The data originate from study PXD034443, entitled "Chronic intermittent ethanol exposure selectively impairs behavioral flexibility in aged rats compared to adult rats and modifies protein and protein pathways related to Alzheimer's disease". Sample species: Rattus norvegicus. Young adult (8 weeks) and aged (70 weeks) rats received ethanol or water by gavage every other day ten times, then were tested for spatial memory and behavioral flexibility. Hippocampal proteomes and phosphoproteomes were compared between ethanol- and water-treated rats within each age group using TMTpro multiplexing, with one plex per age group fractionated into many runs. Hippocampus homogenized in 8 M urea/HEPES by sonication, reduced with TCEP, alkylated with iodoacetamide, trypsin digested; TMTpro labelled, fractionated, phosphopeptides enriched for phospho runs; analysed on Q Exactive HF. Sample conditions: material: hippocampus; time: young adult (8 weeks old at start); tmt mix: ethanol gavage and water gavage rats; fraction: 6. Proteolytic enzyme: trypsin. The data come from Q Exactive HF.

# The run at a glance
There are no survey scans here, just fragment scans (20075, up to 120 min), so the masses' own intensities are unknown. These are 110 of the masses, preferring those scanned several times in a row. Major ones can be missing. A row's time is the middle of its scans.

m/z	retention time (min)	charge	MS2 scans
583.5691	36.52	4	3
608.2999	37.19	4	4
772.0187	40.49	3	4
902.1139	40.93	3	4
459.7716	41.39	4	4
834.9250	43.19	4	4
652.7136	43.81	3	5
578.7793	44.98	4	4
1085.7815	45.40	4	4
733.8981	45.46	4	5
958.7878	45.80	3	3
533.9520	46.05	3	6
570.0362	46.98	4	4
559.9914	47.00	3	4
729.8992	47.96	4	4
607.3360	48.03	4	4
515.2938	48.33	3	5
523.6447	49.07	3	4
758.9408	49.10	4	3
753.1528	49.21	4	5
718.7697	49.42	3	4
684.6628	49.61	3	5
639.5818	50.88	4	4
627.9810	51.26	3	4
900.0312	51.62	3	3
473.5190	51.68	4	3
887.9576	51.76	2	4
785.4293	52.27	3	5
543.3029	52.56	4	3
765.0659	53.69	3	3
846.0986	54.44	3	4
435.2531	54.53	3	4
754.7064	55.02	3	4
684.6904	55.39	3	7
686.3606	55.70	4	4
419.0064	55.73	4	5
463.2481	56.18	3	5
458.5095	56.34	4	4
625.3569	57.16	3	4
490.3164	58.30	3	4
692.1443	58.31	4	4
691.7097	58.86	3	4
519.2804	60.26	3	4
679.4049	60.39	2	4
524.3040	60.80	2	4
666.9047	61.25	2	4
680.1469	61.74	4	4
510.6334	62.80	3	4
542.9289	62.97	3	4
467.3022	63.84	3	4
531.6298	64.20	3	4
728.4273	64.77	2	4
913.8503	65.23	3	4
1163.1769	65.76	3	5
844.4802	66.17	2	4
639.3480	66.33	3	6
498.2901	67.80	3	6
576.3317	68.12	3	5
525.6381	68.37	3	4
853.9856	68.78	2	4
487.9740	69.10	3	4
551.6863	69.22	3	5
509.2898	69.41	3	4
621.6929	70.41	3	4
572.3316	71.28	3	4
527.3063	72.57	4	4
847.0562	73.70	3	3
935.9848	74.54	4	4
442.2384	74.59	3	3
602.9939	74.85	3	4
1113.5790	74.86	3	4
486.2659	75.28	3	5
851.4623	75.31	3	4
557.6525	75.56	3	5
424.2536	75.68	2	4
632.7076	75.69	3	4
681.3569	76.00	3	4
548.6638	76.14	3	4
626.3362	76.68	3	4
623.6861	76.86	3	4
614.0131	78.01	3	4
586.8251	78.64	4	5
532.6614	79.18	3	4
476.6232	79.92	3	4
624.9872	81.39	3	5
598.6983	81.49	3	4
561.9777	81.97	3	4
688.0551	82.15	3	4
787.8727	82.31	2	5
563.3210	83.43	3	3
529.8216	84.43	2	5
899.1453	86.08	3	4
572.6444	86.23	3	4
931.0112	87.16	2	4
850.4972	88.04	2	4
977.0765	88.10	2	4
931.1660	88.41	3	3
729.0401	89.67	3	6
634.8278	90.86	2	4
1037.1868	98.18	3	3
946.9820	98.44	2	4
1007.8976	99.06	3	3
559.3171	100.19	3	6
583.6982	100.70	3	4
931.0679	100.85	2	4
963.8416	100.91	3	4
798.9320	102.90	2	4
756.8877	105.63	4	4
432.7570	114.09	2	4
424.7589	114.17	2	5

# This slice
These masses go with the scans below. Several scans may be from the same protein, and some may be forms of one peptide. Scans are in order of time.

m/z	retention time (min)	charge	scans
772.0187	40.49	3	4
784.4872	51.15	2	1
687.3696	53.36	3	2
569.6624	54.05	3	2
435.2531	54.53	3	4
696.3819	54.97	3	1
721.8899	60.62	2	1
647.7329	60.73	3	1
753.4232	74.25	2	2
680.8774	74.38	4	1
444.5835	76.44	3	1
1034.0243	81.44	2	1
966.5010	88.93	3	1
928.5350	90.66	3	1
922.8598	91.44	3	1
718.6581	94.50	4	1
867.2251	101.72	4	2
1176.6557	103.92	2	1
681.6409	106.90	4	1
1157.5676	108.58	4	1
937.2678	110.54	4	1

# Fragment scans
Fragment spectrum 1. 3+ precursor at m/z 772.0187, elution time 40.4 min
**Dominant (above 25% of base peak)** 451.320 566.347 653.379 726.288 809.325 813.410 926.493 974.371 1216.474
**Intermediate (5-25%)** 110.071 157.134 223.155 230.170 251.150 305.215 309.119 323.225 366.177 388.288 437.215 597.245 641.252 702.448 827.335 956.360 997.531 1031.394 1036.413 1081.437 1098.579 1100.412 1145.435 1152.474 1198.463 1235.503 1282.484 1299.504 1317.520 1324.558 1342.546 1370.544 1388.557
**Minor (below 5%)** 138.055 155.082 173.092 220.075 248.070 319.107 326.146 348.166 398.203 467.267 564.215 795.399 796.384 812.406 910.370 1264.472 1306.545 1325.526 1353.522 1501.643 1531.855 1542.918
Labelled peaks: y(1) +K(tmtpro) (451.320), y(2) +D (566.347), y(3) +S (653.379), y(4) +C(cam) (813.410), y(5) +I (926.493), y(6) +A (997.531), y(7) +T (1098.579), b(2) +HL (251.150), b(3) +D (366.177), b(4) +A (437.215), b(5) +C(cam) (597.245), b(6) +E (726.288), b(7) +T (827.335), b(8) +M(ox) (974.371), b(9) +G (1031.394), b(10) +N (1145.435), b(11) +A (1216.474), b(12) +T (1317.520), b(13) +A (1388.557), b(14) +I (1501.643), y(4)-H2O (795.399), y(4)-NH3 (796.384), y(4)-H2O 2+ (398.203), b(3)-H2O (348.166), b(7)-H2O (809.325), b(8)-CH4SO (910.370), b(8)-H2O (956.360), b(10)-CH4SO (1081.437), b(10)-H2O 2+ (564.215), b(11)-CH4SO (1152.474), b(11)-H2O (1198.463), b(12)-H2O (1299.504), b(13)-CH4SO (1324.558), b(13)-H2O (1370.544), a(2) (223.155), internal AT-H2O (155.082), internal AT (173.092), internal C(cam)S-CO (220.075), internal C(cam)S (248.070), internal M(ox)GN (319.107), imm. H (110.071), whole tag (305.215)
Peptide call: HLDAC(cam)ETM(ox)GNATAIC(cam)SDK(tmtpro) (prob. 99%)
Protein: Plasma membrane calcium-transporting ATPase 1 (Atp2b1, P11505) (or a close relative)

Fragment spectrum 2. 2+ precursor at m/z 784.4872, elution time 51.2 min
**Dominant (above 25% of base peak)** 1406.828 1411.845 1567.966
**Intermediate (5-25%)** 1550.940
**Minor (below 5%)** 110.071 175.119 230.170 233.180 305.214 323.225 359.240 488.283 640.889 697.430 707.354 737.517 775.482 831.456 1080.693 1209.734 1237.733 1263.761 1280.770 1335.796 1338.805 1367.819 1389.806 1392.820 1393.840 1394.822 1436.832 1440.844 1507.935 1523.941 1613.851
Labelled peaks: y(1) +R (175.119), y(3) +AI (359.240), y(4) +E (488.283), y(7) +TLE (831.456), b(1) +(tmtpro)-K(tmtpro) (737.517), b(4) +TLE (1080.693), b(5) +E (1209.734), b(6) +A (1280.770), b(6) 2+ (640.889), b(7) 2+ +I (697.430), precursor-H2O 2+ (775.482), precursor (1567.966), whole tag (305.214)
Peptide call: (tmtpro)-K(tmtpro)TLEEAIR (prob. 90%)
Protein: Annexin (Anxa11, F7FLB7)

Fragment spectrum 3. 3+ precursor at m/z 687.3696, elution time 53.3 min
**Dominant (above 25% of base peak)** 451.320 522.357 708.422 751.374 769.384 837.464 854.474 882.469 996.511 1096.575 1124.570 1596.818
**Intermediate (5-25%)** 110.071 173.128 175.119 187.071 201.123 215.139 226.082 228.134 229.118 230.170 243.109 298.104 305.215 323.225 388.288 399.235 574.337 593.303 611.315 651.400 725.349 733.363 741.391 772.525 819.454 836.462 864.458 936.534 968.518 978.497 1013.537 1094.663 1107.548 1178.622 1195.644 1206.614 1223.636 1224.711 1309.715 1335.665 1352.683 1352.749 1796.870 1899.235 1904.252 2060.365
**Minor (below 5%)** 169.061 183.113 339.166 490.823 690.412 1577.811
Labelled peaks: y(1) +K(tmtpro) (451.320), y(2) +A (522.357), y(3) +E (651.400), y(4) +G (708.422), y(5) +E (837.464), y(6) +V (936.534), b(3) +ELR (399.235), b(5) +PD (611.315), b(7) +GT (769.384), b(8) +L (882.469), b(9) +N (996.511), b(10) +Q (1124.570), b(11) +V (1223.636), b(12) +E (1352.683), y(4)-H2O (690.412), y(5)-H2O (819.454), b(5)-H2O (593.303), b(7)-H2O (751.374), b(8)-H2O (864.458), b(9)-H2O (978.497), b(10)-NH3 (1107.548), b(11)-NH3 (1206.614), b(12)-NH3 (1335.665), a(2) (215.139), a(7) (741.391), a(8) (854.474), a(9) (968.518), a(10) (1096.575), a(11) (1195.644), internal EG-H2O (169.061), internal EG (187.071), internal VE-CO (201.123), internal LN (228.134), internal VE (229.118), internal NQ (243.109), whole tag (305.215)
Peptide call: ELRPDGTLNQVEGEAK(tmtpro) (prob. 99%)
Protein: Apolipoprotein D (Apod, P23593)

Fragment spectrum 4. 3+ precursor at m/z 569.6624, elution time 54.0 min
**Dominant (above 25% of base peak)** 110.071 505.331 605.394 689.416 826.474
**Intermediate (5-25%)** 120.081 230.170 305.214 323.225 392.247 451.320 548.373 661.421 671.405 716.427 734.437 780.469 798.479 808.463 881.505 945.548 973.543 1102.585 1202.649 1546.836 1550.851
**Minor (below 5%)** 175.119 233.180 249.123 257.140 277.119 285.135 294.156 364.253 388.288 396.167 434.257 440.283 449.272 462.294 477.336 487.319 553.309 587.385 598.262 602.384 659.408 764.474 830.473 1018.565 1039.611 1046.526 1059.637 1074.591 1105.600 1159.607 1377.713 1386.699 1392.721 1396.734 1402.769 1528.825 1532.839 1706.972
Labelled peaks: y(1) +K(tmtpro) (451.320), y(2) +P (548.373), y(3) +G (605.394), y(4) +E (734.437), y(5) +F (881.505), y(6) +H (1018.565), y(7) +S (1105.600), y(8) +P (1202.649), b(1) +(tmtpro)-S (392.247), b(2) +L (505.331), b(3) +P (602.384), b(4) +S (689.416), b(5) +H (826.474), b(6) +F (973.543), b(7) +E (1102.585), b(8) +G (1159.607), y(3)-H2O (587.385), y(4)-H2O (716.427), b(2)-H2O (487.319), b(4)-H2O (671.405), b(5)-H2O (808.463), a(1) (364.253), a(2) (477.336), a(4) (661.421), a(5) (798.479), a(6) (945.548), a(7) (1074.591), precursor (1706.972), internal FE-CO (249.123), internal HF-CO (257.140), internal FE (277.119), internal HF (285.135), internal PSHFE (598.262), imm. H (110.071), imm. F (120.081), whole tag (305.214)
Peptide call: (tmtpro)-SLPSHFEGPK(tmtpro) (prob. 99%)
Protein: Serine/threonine-protein kinase LMTK2 (Lmtk2, D3ZBH5)

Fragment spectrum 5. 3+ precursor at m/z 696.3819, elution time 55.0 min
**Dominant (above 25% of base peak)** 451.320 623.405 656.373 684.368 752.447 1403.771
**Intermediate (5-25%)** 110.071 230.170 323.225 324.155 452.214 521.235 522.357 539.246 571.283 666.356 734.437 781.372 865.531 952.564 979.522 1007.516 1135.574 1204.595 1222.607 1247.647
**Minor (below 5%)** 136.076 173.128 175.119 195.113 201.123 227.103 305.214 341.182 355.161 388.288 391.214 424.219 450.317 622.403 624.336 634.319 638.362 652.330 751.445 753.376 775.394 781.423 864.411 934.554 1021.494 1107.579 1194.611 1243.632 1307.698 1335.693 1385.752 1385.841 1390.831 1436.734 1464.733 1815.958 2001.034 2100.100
Labelled peaks: y(1) +K(tmtpro) (451.320), y(2) +A (522.357), y(3) +T (623.405), y(4) +E (752.447), y(5) +L (865.531), y(6) +S (952.564), y(10) (1403.771), b(5) (571.283), b(6) +I (684.368), b(7) +P (781.423), b(7) 2+ (391.214), b(9) +PE (1007.516), b(10) +Q (1135.574), b(11) +S (1222.607), b(12) +L (1335.693), b(13) +E (1464.733), y(4)-H2O (734.437), y(6)-H2O (934.554), y(10)-H2O (1385.752), b(6)-H2O (666.356), b(11)-H2O (1204.595), a(6) (656.373), a(9) (979.522), a(10) (1107.579), a(11) (1194.611), a(12) (1307.698), a(13) (1436.734), internal SL-CO (173.128), internal PP (195.113), internal SL (201.123), internal PE (227.103), internal PPE (324.155), internal PEQ (355.161), internal PPEQ (452.214), internal PPEQS (539.246), internal PPEQSL (652.330), whole tag (305.214)
Peptide call: EREVGIPPEQSLETAK(tmtpro) (prob. 99%)
Protein: Actin related protein 3B (Actr3b, A0ABK0LJX9)

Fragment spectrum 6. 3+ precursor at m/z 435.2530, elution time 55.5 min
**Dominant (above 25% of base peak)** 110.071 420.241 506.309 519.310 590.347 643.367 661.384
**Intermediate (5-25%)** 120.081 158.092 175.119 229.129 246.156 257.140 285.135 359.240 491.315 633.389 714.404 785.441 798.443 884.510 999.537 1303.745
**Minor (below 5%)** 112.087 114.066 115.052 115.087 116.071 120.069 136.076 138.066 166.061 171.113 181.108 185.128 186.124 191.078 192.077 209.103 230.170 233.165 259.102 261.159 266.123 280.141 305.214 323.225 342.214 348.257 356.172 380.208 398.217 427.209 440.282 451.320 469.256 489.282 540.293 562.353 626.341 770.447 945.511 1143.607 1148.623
Labelled peaks: y(1) +R (175.119), y(2) +A (246.156), y(3) +L (359.240), y(4) +F (506.309), y(5) +H (643.367), y(6) +A (714.404), y(7) +A (785.441), y(8) +V (884.510), b(1) +(tmtpro)-D (420.241), b(2) +V (519.310), b(3) +A (590.347), b(4) +A (661.384), b(5) +H (798.443), b(6) +F (945.511), y(1)-NH3 (158.092), y(2)-NH3 (229.129), y(3)-NH3 (342.214), y(4)-NH3 (489.282), y(5)-NH3 (626.341), a(2) (491.315), a(3) (562.353), a(4) (633.389), a(5) (770.447), precursor (1303.745), internal VA (171.113), internal AH-CO (181.108), internal LA (185.128), internal AH (209.103), internal FL-CO (233.165), internal HF-CO (257.140), internal FL (261.159), internal AAH (280.141), internal HF (285.135), internal AHF (356.172), internal HFL (398.217), internal AAHF (427.209), internal AHFL (469.256), imm. H (110.071), imm. R-NH3 (112.087), imm. F (120.081), whole tag (305.214)
Peptide call: (tmtpro)-DVAAHFLAR (prob. 99%)
Protein: Adenylate cyclase type 5 (Adcy5, Q04400) (or a close relative)

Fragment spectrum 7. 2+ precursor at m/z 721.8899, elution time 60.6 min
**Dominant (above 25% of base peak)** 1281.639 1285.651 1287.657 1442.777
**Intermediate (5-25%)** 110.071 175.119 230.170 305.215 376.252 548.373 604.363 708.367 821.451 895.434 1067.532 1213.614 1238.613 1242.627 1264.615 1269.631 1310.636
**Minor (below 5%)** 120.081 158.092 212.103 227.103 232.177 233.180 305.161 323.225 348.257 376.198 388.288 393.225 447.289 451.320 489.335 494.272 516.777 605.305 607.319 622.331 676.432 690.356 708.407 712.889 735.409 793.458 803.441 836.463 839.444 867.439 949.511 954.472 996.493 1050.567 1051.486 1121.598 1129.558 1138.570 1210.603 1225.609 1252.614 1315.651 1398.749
Labelled peaks: y(1) +R (175.119), y(3) +AF (393.225), y(4) +T (494.272), y(5) +Q (622.331), y(6) +I (735.409), y(7) +T (836.463), y(8) +C(cam) (996.493), y(9) +A (1067.532), b(1) +(tmtpro)-A (376.252), b(2) +A (447.289), b(3) +C(cam) (607.319), b(4) +T (708.367), b(5) +I (821.451), b(6) +Q (949.511), b(7) +T (1050.567), b(8) +A (1121.598), y(1)-NH3 (158.092), y(2)-NH3 (305.161), y(3)-NH3 (376.198), y(5)-NH3 (605.305), b(4)-H2O (690.356), b(5)-H2O (803.441), a(1) (348.257), a(5) (793.458), precursor-H2O 2+ (712.889), precursor (1442.777), imm. F (120.081), whole tag (305.215)
Peptide call: (tmtpro)-AAC(cam)TIQTAFR (prob. 99%)
Protein: IQ motif and SEC7 domain-containing protein 3 (Iqsec3, Q76M68)

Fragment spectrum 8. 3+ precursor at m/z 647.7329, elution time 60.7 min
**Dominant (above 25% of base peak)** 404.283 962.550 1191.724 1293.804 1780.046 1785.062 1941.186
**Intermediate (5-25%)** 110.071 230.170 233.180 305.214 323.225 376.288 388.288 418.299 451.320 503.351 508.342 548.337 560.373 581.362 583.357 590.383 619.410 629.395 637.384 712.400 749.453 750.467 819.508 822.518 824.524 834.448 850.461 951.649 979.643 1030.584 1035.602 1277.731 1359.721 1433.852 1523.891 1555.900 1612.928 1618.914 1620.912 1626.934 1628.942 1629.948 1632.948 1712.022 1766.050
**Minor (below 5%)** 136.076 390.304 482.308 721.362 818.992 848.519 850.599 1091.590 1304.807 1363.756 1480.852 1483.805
Labelled peaks: y(1) +K(tmtpro) (451.320), y(2) +G (508.342), y(3) +E (637.384), y(4) +I (750.467), y(6) +PD (962.550), y(7) +E (1091.590), y(8) +K(tmtpro) (1523.891), b(1) +(tmtpro)-L (418.299), b(2) +K(tmtpro) (850.599), b(3) +E (979.643), b(5) +PD (1191.724), b(6) +I (1304.807), b(7) +E (1433.852), a(1) (390.304), a(3) (951.649), precursor (1941.186), whole tag (305.214)
Peptide call: (tmtpro)-LK(tmtpro)EPDIEGK(tmtpro) (prob. 99%)
Protein: Serine/threonine-protein kinase LMTK2 (Lmtk2, D3ZBH5)

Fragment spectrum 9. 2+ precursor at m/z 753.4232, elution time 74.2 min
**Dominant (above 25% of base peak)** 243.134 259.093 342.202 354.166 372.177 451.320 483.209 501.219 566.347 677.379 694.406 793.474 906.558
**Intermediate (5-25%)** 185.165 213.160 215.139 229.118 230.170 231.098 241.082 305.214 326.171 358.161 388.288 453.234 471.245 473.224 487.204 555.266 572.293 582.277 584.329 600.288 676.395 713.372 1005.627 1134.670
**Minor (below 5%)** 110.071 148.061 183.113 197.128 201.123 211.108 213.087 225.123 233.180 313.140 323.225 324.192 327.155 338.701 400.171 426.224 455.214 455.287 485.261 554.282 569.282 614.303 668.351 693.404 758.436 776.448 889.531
Labelled peaks: y(1) +K(tmtpro) (451.320), y(2) +D (566.347), y(3) +Q (694.406), y(4) +V (793.474), y(5) +L (906.558), y(6) +V (1005.627), y(7) +E (1134.670), b(2) +EE (259.093), b(3) +L (372.177), b(4) +E (501.219), b(5) +V (600.288), b(6) +L (713.372), y(3)-H2O (676.395), y(3)-NH3 (677.379), y(4)-NH3 (776.448), y(5)-NH3 (889.531), b(2)-H2O (241.082), b(3)-H2O (354.166), b(4)-H2O (483.209), b(5)-H2O (582.277), a(2) (231.098), a(4) (473.224), a(5) (572.293), internal VL-CO (185.165), internal EV-CO (201.123), internal EV-H2O (211.108), internal VL (213.160), internal EL-CO (215.139), internal EL-H2O (225.123), internal EV (229.118), internal EL (243.134), internal LEV-H2O (324.192), internal LEV (342.202), internal LEVL (455.287), internal ELEV (471.245), whole tag (305.214)
Peptide call: EELEVLVQDK(tmtpro) (prob. 99%)
Protein: Dihydropyrimidinase-related protein 1 (Crmp1, Q62950)

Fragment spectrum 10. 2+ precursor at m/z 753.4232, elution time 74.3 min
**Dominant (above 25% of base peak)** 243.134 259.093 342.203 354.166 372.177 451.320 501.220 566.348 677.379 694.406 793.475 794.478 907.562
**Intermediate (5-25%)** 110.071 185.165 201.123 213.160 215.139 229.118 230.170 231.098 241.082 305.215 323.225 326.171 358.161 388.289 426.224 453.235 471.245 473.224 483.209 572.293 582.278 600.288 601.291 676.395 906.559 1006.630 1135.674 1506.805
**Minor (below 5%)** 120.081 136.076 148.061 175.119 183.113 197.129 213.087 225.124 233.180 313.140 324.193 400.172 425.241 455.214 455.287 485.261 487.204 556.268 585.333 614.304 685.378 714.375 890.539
Same precursor as scan 9 and at about the same time. Shared peaks include scan 9's b(3), b(4), b(5), y(1), y(2), y(3), y(4) and y(5).
Labelled peaks: y(1) +K(tmtpro) (451.320), y(2) +D (566.348), y(3) +Q (694.406), y(4) +V (793.475), y(5) +L (906.559), b(2) +EE (259.093), b(3) +L (372.177), b(4) +E (501.220), b(5) +V (600.288), y(3)-H2O (676.395), y(3)-NH3 (677.379), b(2)-H2O (241.082), b(3)-H2O (354.166), b(4)-H2O (483.209), b(5)-H2O (582.278), a(2) (231.098), a(4) (473.224), a(5) (572.293), internal VL-CO (185.165), internal EV-CO (201.123), internal VL (213.160), internal EL-CO (215.139), internal EL-H2O (225.124), internal EV (229.118), internal EL (243.134), internal LEV-H2O (324.193), internal LEV (342.203), internal LEVL (455.287), internal ELEV (471.245), whole tag (305.215)
Peptide call: EELEVLVQDK(tmtpro) (prob. 99%)
Protein: Dihydropyrimidinase-related protein 1 (Crmp1, Q62950)

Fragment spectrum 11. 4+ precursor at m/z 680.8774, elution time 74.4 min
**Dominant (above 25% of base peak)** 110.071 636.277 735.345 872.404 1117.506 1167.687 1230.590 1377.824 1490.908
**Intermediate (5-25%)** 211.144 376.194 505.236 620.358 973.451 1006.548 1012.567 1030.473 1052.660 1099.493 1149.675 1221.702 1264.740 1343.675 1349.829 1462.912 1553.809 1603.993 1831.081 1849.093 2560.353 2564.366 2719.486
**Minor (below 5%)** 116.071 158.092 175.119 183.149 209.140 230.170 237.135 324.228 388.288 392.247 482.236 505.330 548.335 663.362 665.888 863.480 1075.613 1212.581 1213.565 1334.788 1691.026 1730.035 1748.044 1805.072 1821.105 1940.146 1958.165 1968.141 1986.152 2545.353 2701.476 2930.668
Labelled peaks: y(1) +R (175.119), y(4) +GSG (376.194), y(5) +E (505.236), y(6) +M (636.277), y(7) +V (735.345), y(8) +H (872.404), y(9) +T (973.451), y(10) +G (1030.473), y(11) +S (1117.506), y(12) +L (1230.590), y(13) +L (1343.675), y(15) +PL (1553.809), b(1) +(tmtpro)-S (392.247), b(2) +L (505.330), b(3) +D (620.358), b(4) +K(tmtpro) (1052.660), b(5) +D (1167.687), b(6) +P (1264.740), b(7) +L (1377.824), b(8) +L (1490.908), b(9) +L (1603.993), b(10) +S (1691.026), b(11) +G (1748.044), b(12) +T (1849.093), b(13) +H (1986.152), y(1)-NH3 (158.092), y(11)-H2O (1099.493), y(12)-H2O (1212.581), y(12)-NH3 (1213.565), b(5)-H2O (1149.675), b(11)-H2O (1730.035), b(12)-H2O (1831.081), b(13)-H2O (1968.141), a(7) (1349.829), a(8) (1462.912), a(12) (1821.105), a(13) (1958.165), internal PL-CO (183.149), internal HV-CO (209.140), internal PL (211.144), internal HV (237.135), internal PLL (324.228), internal DK(tmtpro) (548.335), internal DK(tmtpro)D (663.362), imm. H (110.071)
Peptide call: (tmtpro)-SLDK(tmtpro)DPLLLSGTHVMEGSGR (prob. 99%)
Protein: Plasma membrane calcium-transporting ATPase 1 (Atp2b1, P11505)

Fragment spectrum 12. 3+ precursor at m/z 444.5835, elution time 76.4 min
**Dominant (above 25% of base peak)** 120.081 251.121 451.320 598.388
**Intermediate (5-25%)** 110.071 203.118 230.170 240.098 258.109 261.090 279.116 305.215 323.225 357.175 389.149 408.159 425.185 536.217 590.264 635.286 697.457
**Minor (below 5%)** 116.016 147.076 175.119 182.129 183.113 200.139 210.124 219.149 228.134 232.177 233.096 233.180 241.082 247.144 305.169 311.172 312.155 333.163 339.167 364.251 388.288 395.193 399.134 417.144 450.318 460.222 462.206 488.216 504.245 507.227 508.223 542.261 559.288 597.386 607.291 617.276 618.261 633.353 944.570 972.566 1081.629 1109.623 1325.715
Labelled peaks: y(1) +K(tmtpro) (451.320), y(2) +F (598.388), y(3) +V (697.457), b(2) +FM (279.116), b(3) +E (408.159), b(4) +Q (536.217), b(5) +V (635.286), b(5)-H2O (617.276), b(5)-NH3 (618.261), a(2) (251.121), a(4) (508.223), a(5) (607.291), internal QV-CO (200.139), internal VF-CO (219.149), internal QV (228.134), internal ME-CO (233.096), internal EQ-H2O (240.098), internal VF (247.144), internal EQ (258.109), internal ME (261.090), internal EQV-H2O (339.167), internal EQV (357.175), internal MEQ (389.149), internal MEQV (488.216), imm. F (120.081), whole tag (305.215)
Peptide call: FMEQVVFK(tmtpro) (prob. 99%)
Protein: Actin related protein 3B (Actr3b, A0ABK0LJX9)

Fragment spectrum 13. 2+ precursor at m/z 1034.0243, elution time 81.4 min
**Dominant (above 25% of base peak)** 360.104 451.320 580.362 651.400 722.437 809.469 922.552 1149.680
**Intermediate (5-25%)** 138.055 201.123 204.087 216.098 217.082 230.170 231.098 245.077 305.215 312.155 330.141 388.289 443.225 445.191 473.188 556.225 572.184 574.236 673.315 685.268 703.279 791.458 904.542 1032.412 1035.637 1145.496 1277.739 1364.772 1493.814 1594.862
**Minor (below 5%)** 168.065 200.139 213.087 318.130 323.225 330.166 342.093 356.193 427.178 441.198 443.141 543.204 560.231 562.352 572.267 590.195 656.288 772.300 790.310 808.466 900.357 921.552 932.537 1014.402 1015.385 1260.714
Labelled peaks: y(1) +K(tmtpro) (451.320), y(2) +E (580.362), y(3) +A (651.400), y(4) +A (722.437), y(5) +S (809.469), y(6) +L (922.552), y(7) +I (1035.637), y(8) +N (1149.680), y(9) +Q (1277.739), y(10) +S (1364.772), y(11) +E (1493.814), y(12) +T (1594.862), b(2) +DE (245.077), b(3) +D (360.104), b(4) +I (473.188), b(5) +T (574.236), b(6) +E (703.279), b(7) +S (790.310), b(9) +QN (1032.412), b(10) +I (1145.496), y(2)-H2O (562.352), y(5)-H2O (791.458), y(6)-H2O (904.542), y(9)-NH3 (1260.714), b(3)-H2O (342.093), b(5)-H2O (556.225), b(6)-H2O (685.268), b(7)-H2O (772.300), b(8)-H2O (900.357), b(9)-H2O (1014.402), b(9)-NH3 (1015.385), a(2) (217.082), a(4) (445.191), internal LS (201.123), internal TE-H2O (213.087), internal SQ (216.098), internal TE (231.098), internal DIT-H2O (312.155), internal TES (318.130), internal SQN (330.141), internal DIT (330.166), internal QNI (356.193), internal SQNI (443.225), whole tag (305.215)
Peptide call: DEDITESQNILSAAEK(tmtpro) (prob. 99%)
Protein: Glutathione S-transferase kappa 1 (Gstk1, P24473)

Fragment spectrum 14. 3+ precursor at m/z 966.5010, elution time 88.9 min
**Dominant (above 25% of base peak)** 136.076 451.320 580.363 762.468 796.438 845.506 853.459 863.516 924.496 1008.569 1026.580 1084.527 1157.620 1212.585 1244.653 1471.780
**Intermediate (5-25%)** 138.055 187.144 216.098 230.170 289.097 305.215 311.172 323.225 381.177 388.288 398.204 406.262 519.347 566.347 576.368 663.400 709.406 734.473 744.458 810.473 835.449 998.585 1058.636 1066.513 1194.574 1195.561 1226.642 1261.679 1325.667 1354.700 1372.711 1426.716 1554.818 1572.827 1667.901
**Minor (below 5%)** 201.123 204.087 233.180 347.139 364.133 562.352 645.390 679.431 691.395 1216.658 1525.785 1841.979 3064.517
Labelled peaks: y(1) +K(tmtpro) (451.320), y(2) +E (580.363), y(3) +E (709.406), y(4) +S (796.438), y(5) +G (853.459), y(6) +A (924.496), y(7) +C(cam) (1084.527), y(8) +Q (1212.585), y(9) +I (1325.667), y(10) +T (1426.716), y(11) +V (1525.785), b(1) +(tmtpro)-T (406.262), b(2) +L (519.347), b(3) +G (576.368), b(4) +S (663.400), b(5) +V (762.468), b(6) +T (863.516), b(7) +Y (1026.580), b(8) +M (1157.620), b(9) +S (1244.653), b(10) +Q (1372.711), b(11) +V (1471.780), b(12) +T (1572.827), y(2)-H2O (562.352), y(3)-H2O (691.395), y(5)-H2O (835.449), y(7)-H2O (1066.513), y(8)-H2O (1194.574), y(8)-NH3 (1195.561), b(4)-H2O (645.390), b(5)-H2O (744.458), b(6)-H2O (845.506), b(7)-H2O (1008.569), b(9)-H2O (1226.642), b(10)-H2O (1354.700), b(12)-H2O (1554.818), b(13)-H2O (1667.901), a(5) (734.473), a(7) (998.585), a(9) (1216.658), internal VT (201.123), internal SQ (216.098), internal QC(cam) (289.097), internal MSQ (347.139), imm. Y (136.076), whole tag (305.215)
Peptide call: (tmtpro)-TLGSVTYMSQVTIQC(cam)AGSEEK(tmtpro) (prob. 99%)
Protein: Rho guanine nucleotide exchange factor 7 (Arhgef7, O55043)

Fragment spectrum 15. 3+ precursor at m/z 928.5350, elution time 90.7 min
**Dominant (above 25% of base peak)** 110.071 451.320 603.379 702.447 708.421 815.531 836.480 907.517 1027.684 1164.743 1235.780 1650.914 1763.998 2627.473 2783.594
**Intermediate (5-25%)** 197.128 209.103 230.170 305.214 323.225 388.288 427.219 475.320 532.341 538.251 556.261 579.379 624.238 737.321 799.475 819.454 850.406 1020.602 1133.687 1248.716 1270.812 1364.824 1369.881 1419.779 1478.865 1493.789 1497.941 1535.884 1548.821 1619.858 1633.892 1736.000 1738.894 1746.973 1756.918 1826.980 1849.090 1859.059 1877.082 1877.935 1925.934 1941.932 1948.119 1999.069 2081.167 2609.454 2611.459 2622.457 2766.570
Labelled peaks: y(1) +K(tmtpro) (451.320), y(2) +Q (579.379), y(3) +E (708.421), y(4) +Q (836.480), y(5) +A (907.517), y(6) +I (1020.602), y(7) +L (1133.687), y(8) +D (1248.716), y(10) +NG (1419.779), y(11) +E (1548.821), y(12) +A (1619.858), y(13) +H (1756.918), b(2) +(tmtpro)-GL (475.320), b(3) +G (532.341), b(4) +A (603.379), b(5) +V (702.447), b(6) +I (815.531), b(8) +LV (1027.684), b(9) +H (1164.743), b(10) +A (1235.780), b(11) +E (1364.824), b(12) +N (1478.865), b(13) +G (1535.884), b(14) +D (1650.914), b(15) +L (1763.998), b(16) +I (1877.082), b(17) +A (1948.119), y(4)-NH3 (819.454), y(13)-H2O (1738.894), b(14)-NH3 (1633.892), b(15)-NH3 (1746.973), b(16)-H2O (1859.059), a(15) (1736.000), a(16) (1849.090), precursor (2783.594), internal HA (209.103), imm. H (110.071), whole tag (305.214)
Peptide call: (tmtpro)-GLGAVILVHAENGDLIAQEQK(tmtpro) (prob. 99%)
Protein: Dihydropyrimidinase-related protein 1 (Crmp1, Q62950)

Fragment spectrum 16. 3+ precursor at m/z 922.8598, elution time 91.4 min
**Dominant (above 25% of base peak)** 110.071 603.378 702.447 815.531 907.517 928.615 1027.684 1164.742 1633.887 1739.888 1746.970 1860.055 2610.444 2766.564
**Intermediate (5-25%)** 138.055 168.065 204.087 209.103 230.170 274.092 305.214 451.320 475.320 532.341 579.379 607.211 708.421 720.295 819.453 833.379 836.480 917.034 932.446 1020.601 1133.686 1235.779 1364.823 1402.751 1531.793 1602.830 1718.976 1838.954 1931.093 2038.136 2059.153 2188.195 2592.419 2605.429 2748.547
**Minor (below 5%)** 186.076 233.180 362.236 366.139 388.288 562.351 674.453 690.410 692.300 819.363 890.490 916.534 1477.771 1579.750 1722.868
Compared with scan 15, the neutral mass is about 17.03 Da lighter. Shared peaks include that scan's b(11), y(1), y(2), y(3), y(4), y(5), y(6) and y(7). Shifted by that mass: that scan's b(14) to 1633.887, b(15) to 1746.970, b(16) to 1860.055, b(17) to 1931.093, y(10) to 1402.751.
Labelled peaks: y(1) +K(tmtpro) (451.320), y(2) +Q (579.379), y(3) +E (708.421), y(4) +Q (836.480), y(5) +A (907.517), y(6) +I (1020.601), y(7) +L (1133.686), y(10) +N(-nh3)GD (1402.751), y(11) +E (1531.793), y(12) +A (1602.830), y(13) +H (1739.888), y(14) +V (1838.954), b(1) +(tmtpro)-G (362.236), b(2) +L (475.320), b(3) +G (532.341), b(4) +A (603.378), b(5) +V (702.447), b(6) +I (815.531), b(7) +L (928.615), b(8) +V (1027.684), b(9) +H (1164.742), b(10) +A (1235.779), b(11) +E (1364.823), b(14) +N(-nh3)GD (1633.887), b(15) +L (1746.970), b(16) +I (1860.055), b(17) +A (1931.093), b(18) +Q (2059.153), b(19) +E (2188.195), y(2)-NH3 (562.351), y(3)-H2O (690.410), y(4)-NH3 (819.453), y(5)-NH3 (890.490), y(13)-NH3 (1722.868), a(5) (674.453), a(15) (1718.976), precursor (2766.564), internal HA (209.103), imm. H (110.071), whole tag (305.214)
Peptide call: (tmtpro)-GLGAVILVHAEN(-nh3)GDLIAQEQK(tmtpro) (prob. 70%) or anything else (prob. 30%)
Protein: Dihydropyrimidinase-related protein 1 (Crmp1, Q62950), if the peptide is right

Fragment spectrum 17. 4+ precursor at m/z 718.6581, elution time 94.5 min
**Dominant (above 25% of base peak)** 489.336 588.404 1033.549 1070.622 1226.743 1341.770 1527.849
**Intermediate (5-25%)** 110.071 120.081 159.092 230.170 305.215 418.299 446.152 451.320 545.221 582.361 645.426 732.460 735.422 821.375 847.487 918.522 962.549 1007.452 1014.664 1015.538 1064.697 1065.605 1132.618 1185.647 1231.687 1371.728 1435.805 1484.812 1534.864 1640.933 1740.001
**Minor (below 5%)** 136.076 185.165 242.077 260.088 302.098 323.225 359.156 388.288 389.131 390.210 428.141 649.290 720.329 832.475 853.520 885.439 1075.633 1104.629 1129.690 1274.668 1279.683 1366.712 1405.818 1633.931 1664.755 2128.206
Labelled peaks: y(1) +K(tmtpro) (451.320), y(2) +M (582.361), y(3) +K(tmtpro) (1014.664), y(4) +D (1129.690), y(5) +P (1226.743), y(6) +D (1341.770), y(7) +W (1527.849), y(8) +I (1640.933), y(9) +V (1740.001), b(1) +(tmtpro)-I (418.299), b(2) +A (489.336), b(3) +V (588.404), b(4) +G (645.426), b(5) +S (732.460), b(6) +D (847.487), b(7) +A (918.522), b(8) +D (1033.549), b(9) +V (1132.618), b(10) +V (1231.687), b(8)-H2O (1015.538), a(9) (1104.629), internal GSD-H2O (242.077), internal GSD (260.088), internal DAD (302.098), internal VGSD (359.156), internal SDAD (389.131), imm. W (159.092), whole tag (305.215)
Peptide call: (tmtpro)-IAVGSDADVVIWDPDK(tmtpro)MK(tmtpro) (prob. 99%)
Protein: Dihydropyrimidinase-related protein 1 (Crmp1, Q62950)

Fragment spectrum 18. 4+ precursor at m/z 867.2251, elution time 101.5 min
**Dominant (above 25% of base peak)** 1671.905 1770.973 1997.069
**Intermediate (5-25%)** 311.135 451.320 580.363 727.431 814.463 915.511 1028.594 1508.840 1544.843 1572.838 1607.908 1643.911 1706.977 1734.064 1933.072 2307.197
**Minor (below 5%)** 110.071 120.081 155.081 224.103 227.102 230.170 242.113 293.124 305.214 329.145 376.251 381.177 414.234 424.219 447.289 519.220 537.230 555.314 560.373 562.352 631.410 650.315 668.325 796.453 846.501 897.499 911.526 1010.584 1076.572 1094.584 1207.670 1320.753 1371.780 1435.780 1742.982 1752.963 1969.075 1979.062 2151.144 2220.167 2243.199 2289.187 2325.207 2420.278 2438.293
Labelled peaks: y(1) +K(tmtpro) (451.320), y(2) +E (580.363), y(3) +F (727.431), y(4) +S (814.463), y(5) +T (915.511), y(6) +L (1028.594), b(1) +(tmtpro)-A (376.251), b(2) +A (447.289), b(3) +L (560.373), b(4) +A (631.410), b(7) +GGT (846.501), b(9) +TM(ox) (1094.584), b(10) +I (1207.670), b(11) +I (1320.753), b(12) +D (1435.780), b(13) +H (1572.838), b(14) +V (1671.905), b(15) +V (1770.973), b(17) +PE (1997.069), b(19) +PG (2151.144), b(21) +SS (2325.207), b(22) +L (2438.293), y(2)-H2O (562.352), y(4)-H2O (796.453), y(5)-H2O (897.499), y(6)-H2O (1010.584), b(9)-H2O (1076.572), b(12)-CH4SO (1371.780), b(13)-CH4SO (1508.840), b(14)-CH4SO (1607.908), b(15)-CH4SO (1706.977), b(15)-H2O (1752.963), b(17)-CH4SO (1933.072), b(17)-H2O (1979.062), b(20)-H2O (2220.167), b(21)-H2O (2307.197), b(22)-H2O (2420.278), a(13) (1544.843), a(14) (1643.911), a(15) (1742.982), a(17) (1969.075), internal PG (155.081), internal PGS-H2O (224.103), internal PE (227.102), internal PGS (242.113), internal PGSS (329.145), internal PEPG (381.177), internal PGSSLL (555.314), imm. H (110.071), imm. F (120.081), whole tag (305.214)
Peptide call: (tmtpro)-AALAGGTTM(ox)IIDHVVPEPGSSLLTSFEK(tmtpro) (prob. 99%)
Protein: Dihydropyrimidinase-related protein 1 (Crmp1, Q62950)

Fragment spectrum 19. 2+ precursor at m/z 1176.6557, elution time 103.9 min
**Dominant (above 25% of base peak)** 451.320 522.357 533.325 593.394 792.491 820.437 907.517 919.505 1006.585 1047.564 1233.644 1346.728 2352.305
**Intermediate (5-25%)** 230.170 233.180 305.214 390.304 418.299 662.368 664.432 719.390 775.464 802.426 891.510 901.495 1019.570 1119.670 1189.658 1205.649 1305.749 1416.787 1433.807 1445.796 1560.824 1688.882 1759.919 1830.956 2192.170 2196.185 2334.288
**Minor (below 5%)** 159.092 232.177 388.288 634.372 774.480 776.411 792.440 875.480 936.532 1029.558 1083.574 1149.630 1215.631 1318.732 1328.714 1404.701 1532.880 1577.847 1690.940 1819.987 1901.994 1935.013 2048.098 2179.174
Labelled peaks: y(1) +K(tmtpro) (451.320), y(2) +A (522.357), y(3) +A (593.394), y(4) +A (664.432), y(5) +Q (792.491), y(6) +D (907.517), y(7) +V (1006.585), y(8) +I (1119.670), y(9) +W (1305.749), y(10) +Q (1433.807), y(11) +V (1532.880), y(13) +GT (1690.940), y(14) +E (1819.987), y(15) +D (1935.013), b(1) +(tmtpro)-L (418.299), b(2) +D (533.325), b(3) +E (662.368), b(4) +G (719.390), b(5) +T (820.437), b(6) +V (919.505), b(7) +Q (1047.564), b(8) +W (1233.644), b(9) +I (1346.728), b(10) +V (1445.796), b(11) +D (1560.824), b(12) +Q (1688.882), b(13) +A (1759.919), b(14) +A (1830.956), b(15) +A (1901.994), y(5)-NH3 (775.464), y(10)-NH3 (1416.787), b(5)-H2O (802.426), b(6)-H2O (901.495), b(7)-H2O (1029.558), b(8)-H2O (1215.631), b(9)-H2O (1328.714), a(1) (390.304), a(3) (634.372), a(5) (792.440), a(6) (891.510), a(7) (1019.570), a(8) (1205.649), a(9) (1318.732), precursor (2352.305), imm. W (159.092), whole tag (305.214)
Peptide call: (tmtpro)-LDEGTVQWIVDQAAAK(tmtpro) (prob. 99%)
Protein: SET binding factor 1 (Sbf1, M0RAP5)

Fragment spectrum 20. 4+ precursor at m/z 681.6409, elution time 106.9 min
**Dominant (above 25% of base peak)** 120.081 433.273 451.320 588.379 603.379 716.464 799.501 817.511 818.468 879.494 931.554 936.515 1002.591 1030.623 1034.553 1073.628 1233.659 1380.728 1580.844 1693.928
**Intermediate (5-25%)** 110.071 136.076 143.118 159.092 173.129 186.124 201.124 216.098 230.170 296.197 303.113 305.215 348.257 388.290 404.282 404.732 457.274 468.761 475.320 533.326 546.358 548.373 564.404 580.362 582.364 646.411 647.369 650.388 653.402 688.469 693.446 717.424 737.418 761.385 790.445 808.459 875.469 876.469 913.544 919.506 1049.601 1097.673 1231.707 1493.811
Labelled peaks: y(1) +K(tmtpro) (451.320), y(2) +H (588.379), y(3) +E (717.424), y(4) +T (818.468), y(6) +AL (1002.591), y(7) +A (1073.628), y(8) +C(cam) (1233.659), y(9) +F (1380.728), y(10) +L (1493.811), y(11) +S (1580.844), y(12) +L (1693.928), b(1) +(tmtpro)-Q (433.273), b(2) +L (546.358), b(3) +G (603.379), b(4) +I (716.464), b(5) +T (817.511), b(6) +N (931.554), b(7) +V (1030.623), y(5)-H2O 2+ (457.274), b(5)-H2O (799.501), b(6)-H2O (913.544), a(4) (688.469), internal LS-CO (173.129), internal LS (201.124), internal TN (216.098), internal C(cam)AA (303.113), imm. H (110.071), imm. F (120.081), whole tag (305.215)
Peptide call: (tmtpro)-QLGITNVLSLFC(cam)AALTEHK(tmtpro) (prob. 99%)
Protein: SET binding factor 1 (Sbf1, M0RAP5)

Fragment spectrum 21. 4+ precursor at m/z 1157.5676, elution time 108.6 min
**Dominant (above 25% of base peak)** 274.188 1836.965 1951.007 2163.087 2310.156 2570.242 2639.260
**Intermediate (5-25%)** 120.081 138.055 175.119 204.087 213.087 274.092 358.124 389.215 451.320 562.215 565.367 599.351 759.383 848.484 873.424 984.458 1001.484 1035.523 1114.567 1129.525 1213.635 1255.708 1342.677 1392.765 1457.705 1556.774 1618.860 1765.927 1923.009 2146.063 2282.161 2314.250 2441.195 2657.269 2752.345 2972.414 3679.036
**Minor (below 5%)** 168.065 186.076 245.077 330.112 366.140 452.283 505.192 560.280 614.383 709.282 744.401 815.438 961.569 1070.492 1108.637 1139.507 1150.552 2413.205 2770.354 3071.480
Labelled peaks: y(1) +R (175.119), y(2) +V (274.188), y(3) +D (389.215), y(5) +PI (599.351), y(6) +C(cam) (759.383), y(7) +N (873.424), y(8) +Q (1001.484), y(9) +I (1114.567), y(10) +V (1213.635), y(11) +E (1342.677), y(12) +D (1457.705), y(13) +V (1556.774), b(1) +(tmtpro)-F (452.283), b(2) +L (565.367), b(5) +GPE (848.484), b(6) +I (961.569), b(7) +F (1108.637), b(8) +F (1255.708), b(9) +H (1392.765), b(11) +PE (1618.860), b(12) +F (1765.927), b(13) +A (1836.965), b(14) +N (1951.007), b(16) +PD (2163.087), b(17) +F (2310.156), b(18) +M (2441.195), b(19) +E (2570.242), b(20) +S (2657.269), b(21) +I (2770.354), b(23) +SD (2972.414), b(24) +V (3071.480), y(8)-NH3 (984.458), y(20)-H2O 2+ (1150.552), b(16)-NH3 (2146.063), b(20)-H2O (2639.260), b(21)-H2O (2752.345), a(14) (1923.009), a(17) (2282.161), a(18) (2413.205), internal PD (213.087), internal DE (245.077), imm. F (120.081)
Peptide call: (tmtpro)-FLGPEIFFHPEFANPDFMESISDVVDEVIQNC(cam)PIDVR (prob. 99%)
Protein: Actin related protein 3B (Actr3b, A0ABK0LJX9)

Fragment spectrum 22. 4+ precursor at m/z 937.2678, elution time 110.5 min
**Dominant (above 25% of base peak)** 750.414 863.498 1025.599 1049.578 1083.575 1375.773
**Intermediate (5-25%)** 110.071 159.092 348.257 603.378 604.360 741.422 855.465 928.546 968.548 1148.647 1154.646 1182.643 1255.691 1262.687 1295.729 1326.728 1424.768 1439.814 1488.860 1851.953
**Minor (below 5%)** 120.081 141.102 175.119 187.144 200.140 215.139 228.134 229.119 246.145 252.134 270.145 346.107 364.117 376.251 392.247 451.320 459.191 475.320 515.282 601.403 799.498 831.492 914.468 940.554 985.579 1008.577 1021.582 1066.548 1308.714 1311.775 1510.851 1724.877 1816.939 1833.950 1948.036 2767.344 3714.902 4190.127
Labelled peaks: y(1) +R (175.119), y(5) (601.403), y(7) +TE (831.492), y(8) +P (928.546), y(9) +P (1025.599), y(10) +E (1154.646), y(11) +T (1255.691), y(12) +A (1326.728), y(13) +L (1439.814), y(14) +A (1510.851), b(1) +(tmtpro)-A (376.251), b(2) +V (475.320), b(3) +Q (603.378), b(4) +M(ox) (750.414), b(5) +L (863.498), b(6) +W (1049.578), b(7) +V (1148.647), b(8) +N (1262.687), b(9) +L (1375.773), b(10) +I (1488.860), b(13) +M(ox)DT (1851.953), y(9)-NH3 (1008.577), y(12)-H2O (1308.714), b(5)-CH4SO (799.498), b(6)-CH4SO (985.579), b(9)-CH4SO (1311.775), b(13)-H2O (1833.950), b(14)-NH3 (1948.036), a(1) (348.257), a(6) (1021.582), internal TL-CO (187.144), internal VQ-CO (200.140), internal TL (215.139), internal VQ (228.134), internal M(ox)DT-H2O (346.107), internal M(ox)DT (364.117), imm. W (159.092)
Peptide call: (tmtpro)-AVQM(ox)LWVNLIM(ox)DTLASLALATEPPTESLLLR (prob. 99%)
Protein: Plasma membrane calcium-transporting ATPase 1 (Atp2b1, P11505)

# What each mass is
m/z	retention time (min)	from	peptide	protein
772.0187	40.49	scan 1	HLDAC(cam)ETM(ox)GNATAIC(cam)SDK(tmtpro)	Atp2b1 (or a close relative)
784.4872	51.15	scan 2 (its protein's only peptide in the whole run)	(tmtpro)-K(tmtpro)TLEEAIR	Anxa11 (rests on one peptide)
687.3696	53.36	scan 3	ELRPDGTLNQVEGEAK(tmtpro)	Apod
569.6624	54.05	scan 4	(tmtpro)-SLPSHFEGPK(tmtpro)	Lmtk2
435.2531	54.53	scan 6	(tmtpro)-DVAAHFLAR	Adcy5 (or a close relative)
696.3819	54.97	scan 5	EREVGIPPEQSLETAK(tmtpro)	Actr3b
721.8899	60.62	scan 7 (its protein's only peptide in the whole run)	(tmtpro)-AAC(cam)TIQTAFR	Iqsec3 (rests on one peptide)
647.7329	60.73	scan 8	(tmtpro)-LK(tmtpro)EPDIEGK(tmtpro)	Lmtk2
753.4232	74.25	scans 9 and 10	EELEVLVQDK(tmtpro)	Crmp1
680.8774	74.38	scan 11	(tmtpro)-SLDK(tmtpro)DPLLLSGTHVMEGSGR	Atp2b1
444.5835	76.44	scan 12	FMEQVVFK(tmtpro)	Actr3b
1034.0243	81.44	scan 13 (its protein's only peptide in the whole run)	DEDITESQNILSAAEK(tmtpro)	Gstk1 (rests on one peptide)
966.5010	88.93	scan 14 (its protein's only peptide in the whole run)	(tmtpro)-TLGSVTYMSQVTIQC(cam)AGSEEK(tmtpro)	Arhgef7 (rests on one peptide)
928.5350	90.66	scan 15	(tmtpro)-GLGAVILVHAENGDLIAQEQK(tmtpro)	Crmp1
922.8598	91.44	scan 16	(tmtpro)-GLGAVILVHAEN(-nh3)GDLIAQEQK(tmtpro) (uncertain)	Crmp1, if the peptide is right
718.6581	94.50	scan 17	(tmtpro)-IAVGSDADVVIWDPDK(tmtpro)MK(tmtpro)	Crmp1
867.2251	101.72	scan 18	(tmtpro)-AALAGGTTM(ox)IIDHVVPEPGSSLLTSFEK(tmtpro)	Crmp1
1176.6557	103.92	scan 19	(tmtpro)-LDEGTVQWIVDQAAAK(tmtpro)	Sbf1
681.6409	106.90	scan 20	(tmtpro)-QLGITNVLSLFC(cam)AALTEHK(tmtpro)	Sbf1
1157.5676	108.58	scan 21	(tmtpro)-FLGPEIFFHPEFANPDFMESISDVVDEVIQNC(cam)PIDVR	Actr3b
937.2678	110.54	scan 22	(tmtpro)-AVQM(ox)LWVNLIM(ox)DTLASLALATEPPTESLLLR	Atp2b1

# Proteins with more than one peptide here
- Scans 1, 11 and 22: 3 peptides of Plasma membrane calcium-transporting ATPase 1 (Atp2b1, P11505). These scans cover residues 253-272, 459-476 and 884-914 of its 1220 residues. 1 of the peptides could also come from a close relative.
- Scans 4 and 8: 2 peptides of Serine/threonine-protein kinase LMTK2 (Lmtk2, D3ZBH5). These scans cover residues 1375-1393 of its 1631 residues.
- Scans 5, 12 and 21: 3 peptides of Actin related protein 3B (Actr3b, A0ABK0LJX9). These scans cover residues 136-143, 254-269 and 320-356 of its 462 residues.
- Scans 9, 10, 15, 17 and 18: 4 peptides of Dihydropyrimidinase-related protein 1 (Crmp1, Q62950). These scans cover residues 95-122, 150-159, 190-210 and 401-418 of its 572 residues. Scan 16 may belong here too.
- Scans 19 and 20: 2 peptides of SET binding factor 1 (Sbf1, M0RAP5). These scans cover residues 217-235 and 508-523 of its 1893 residues.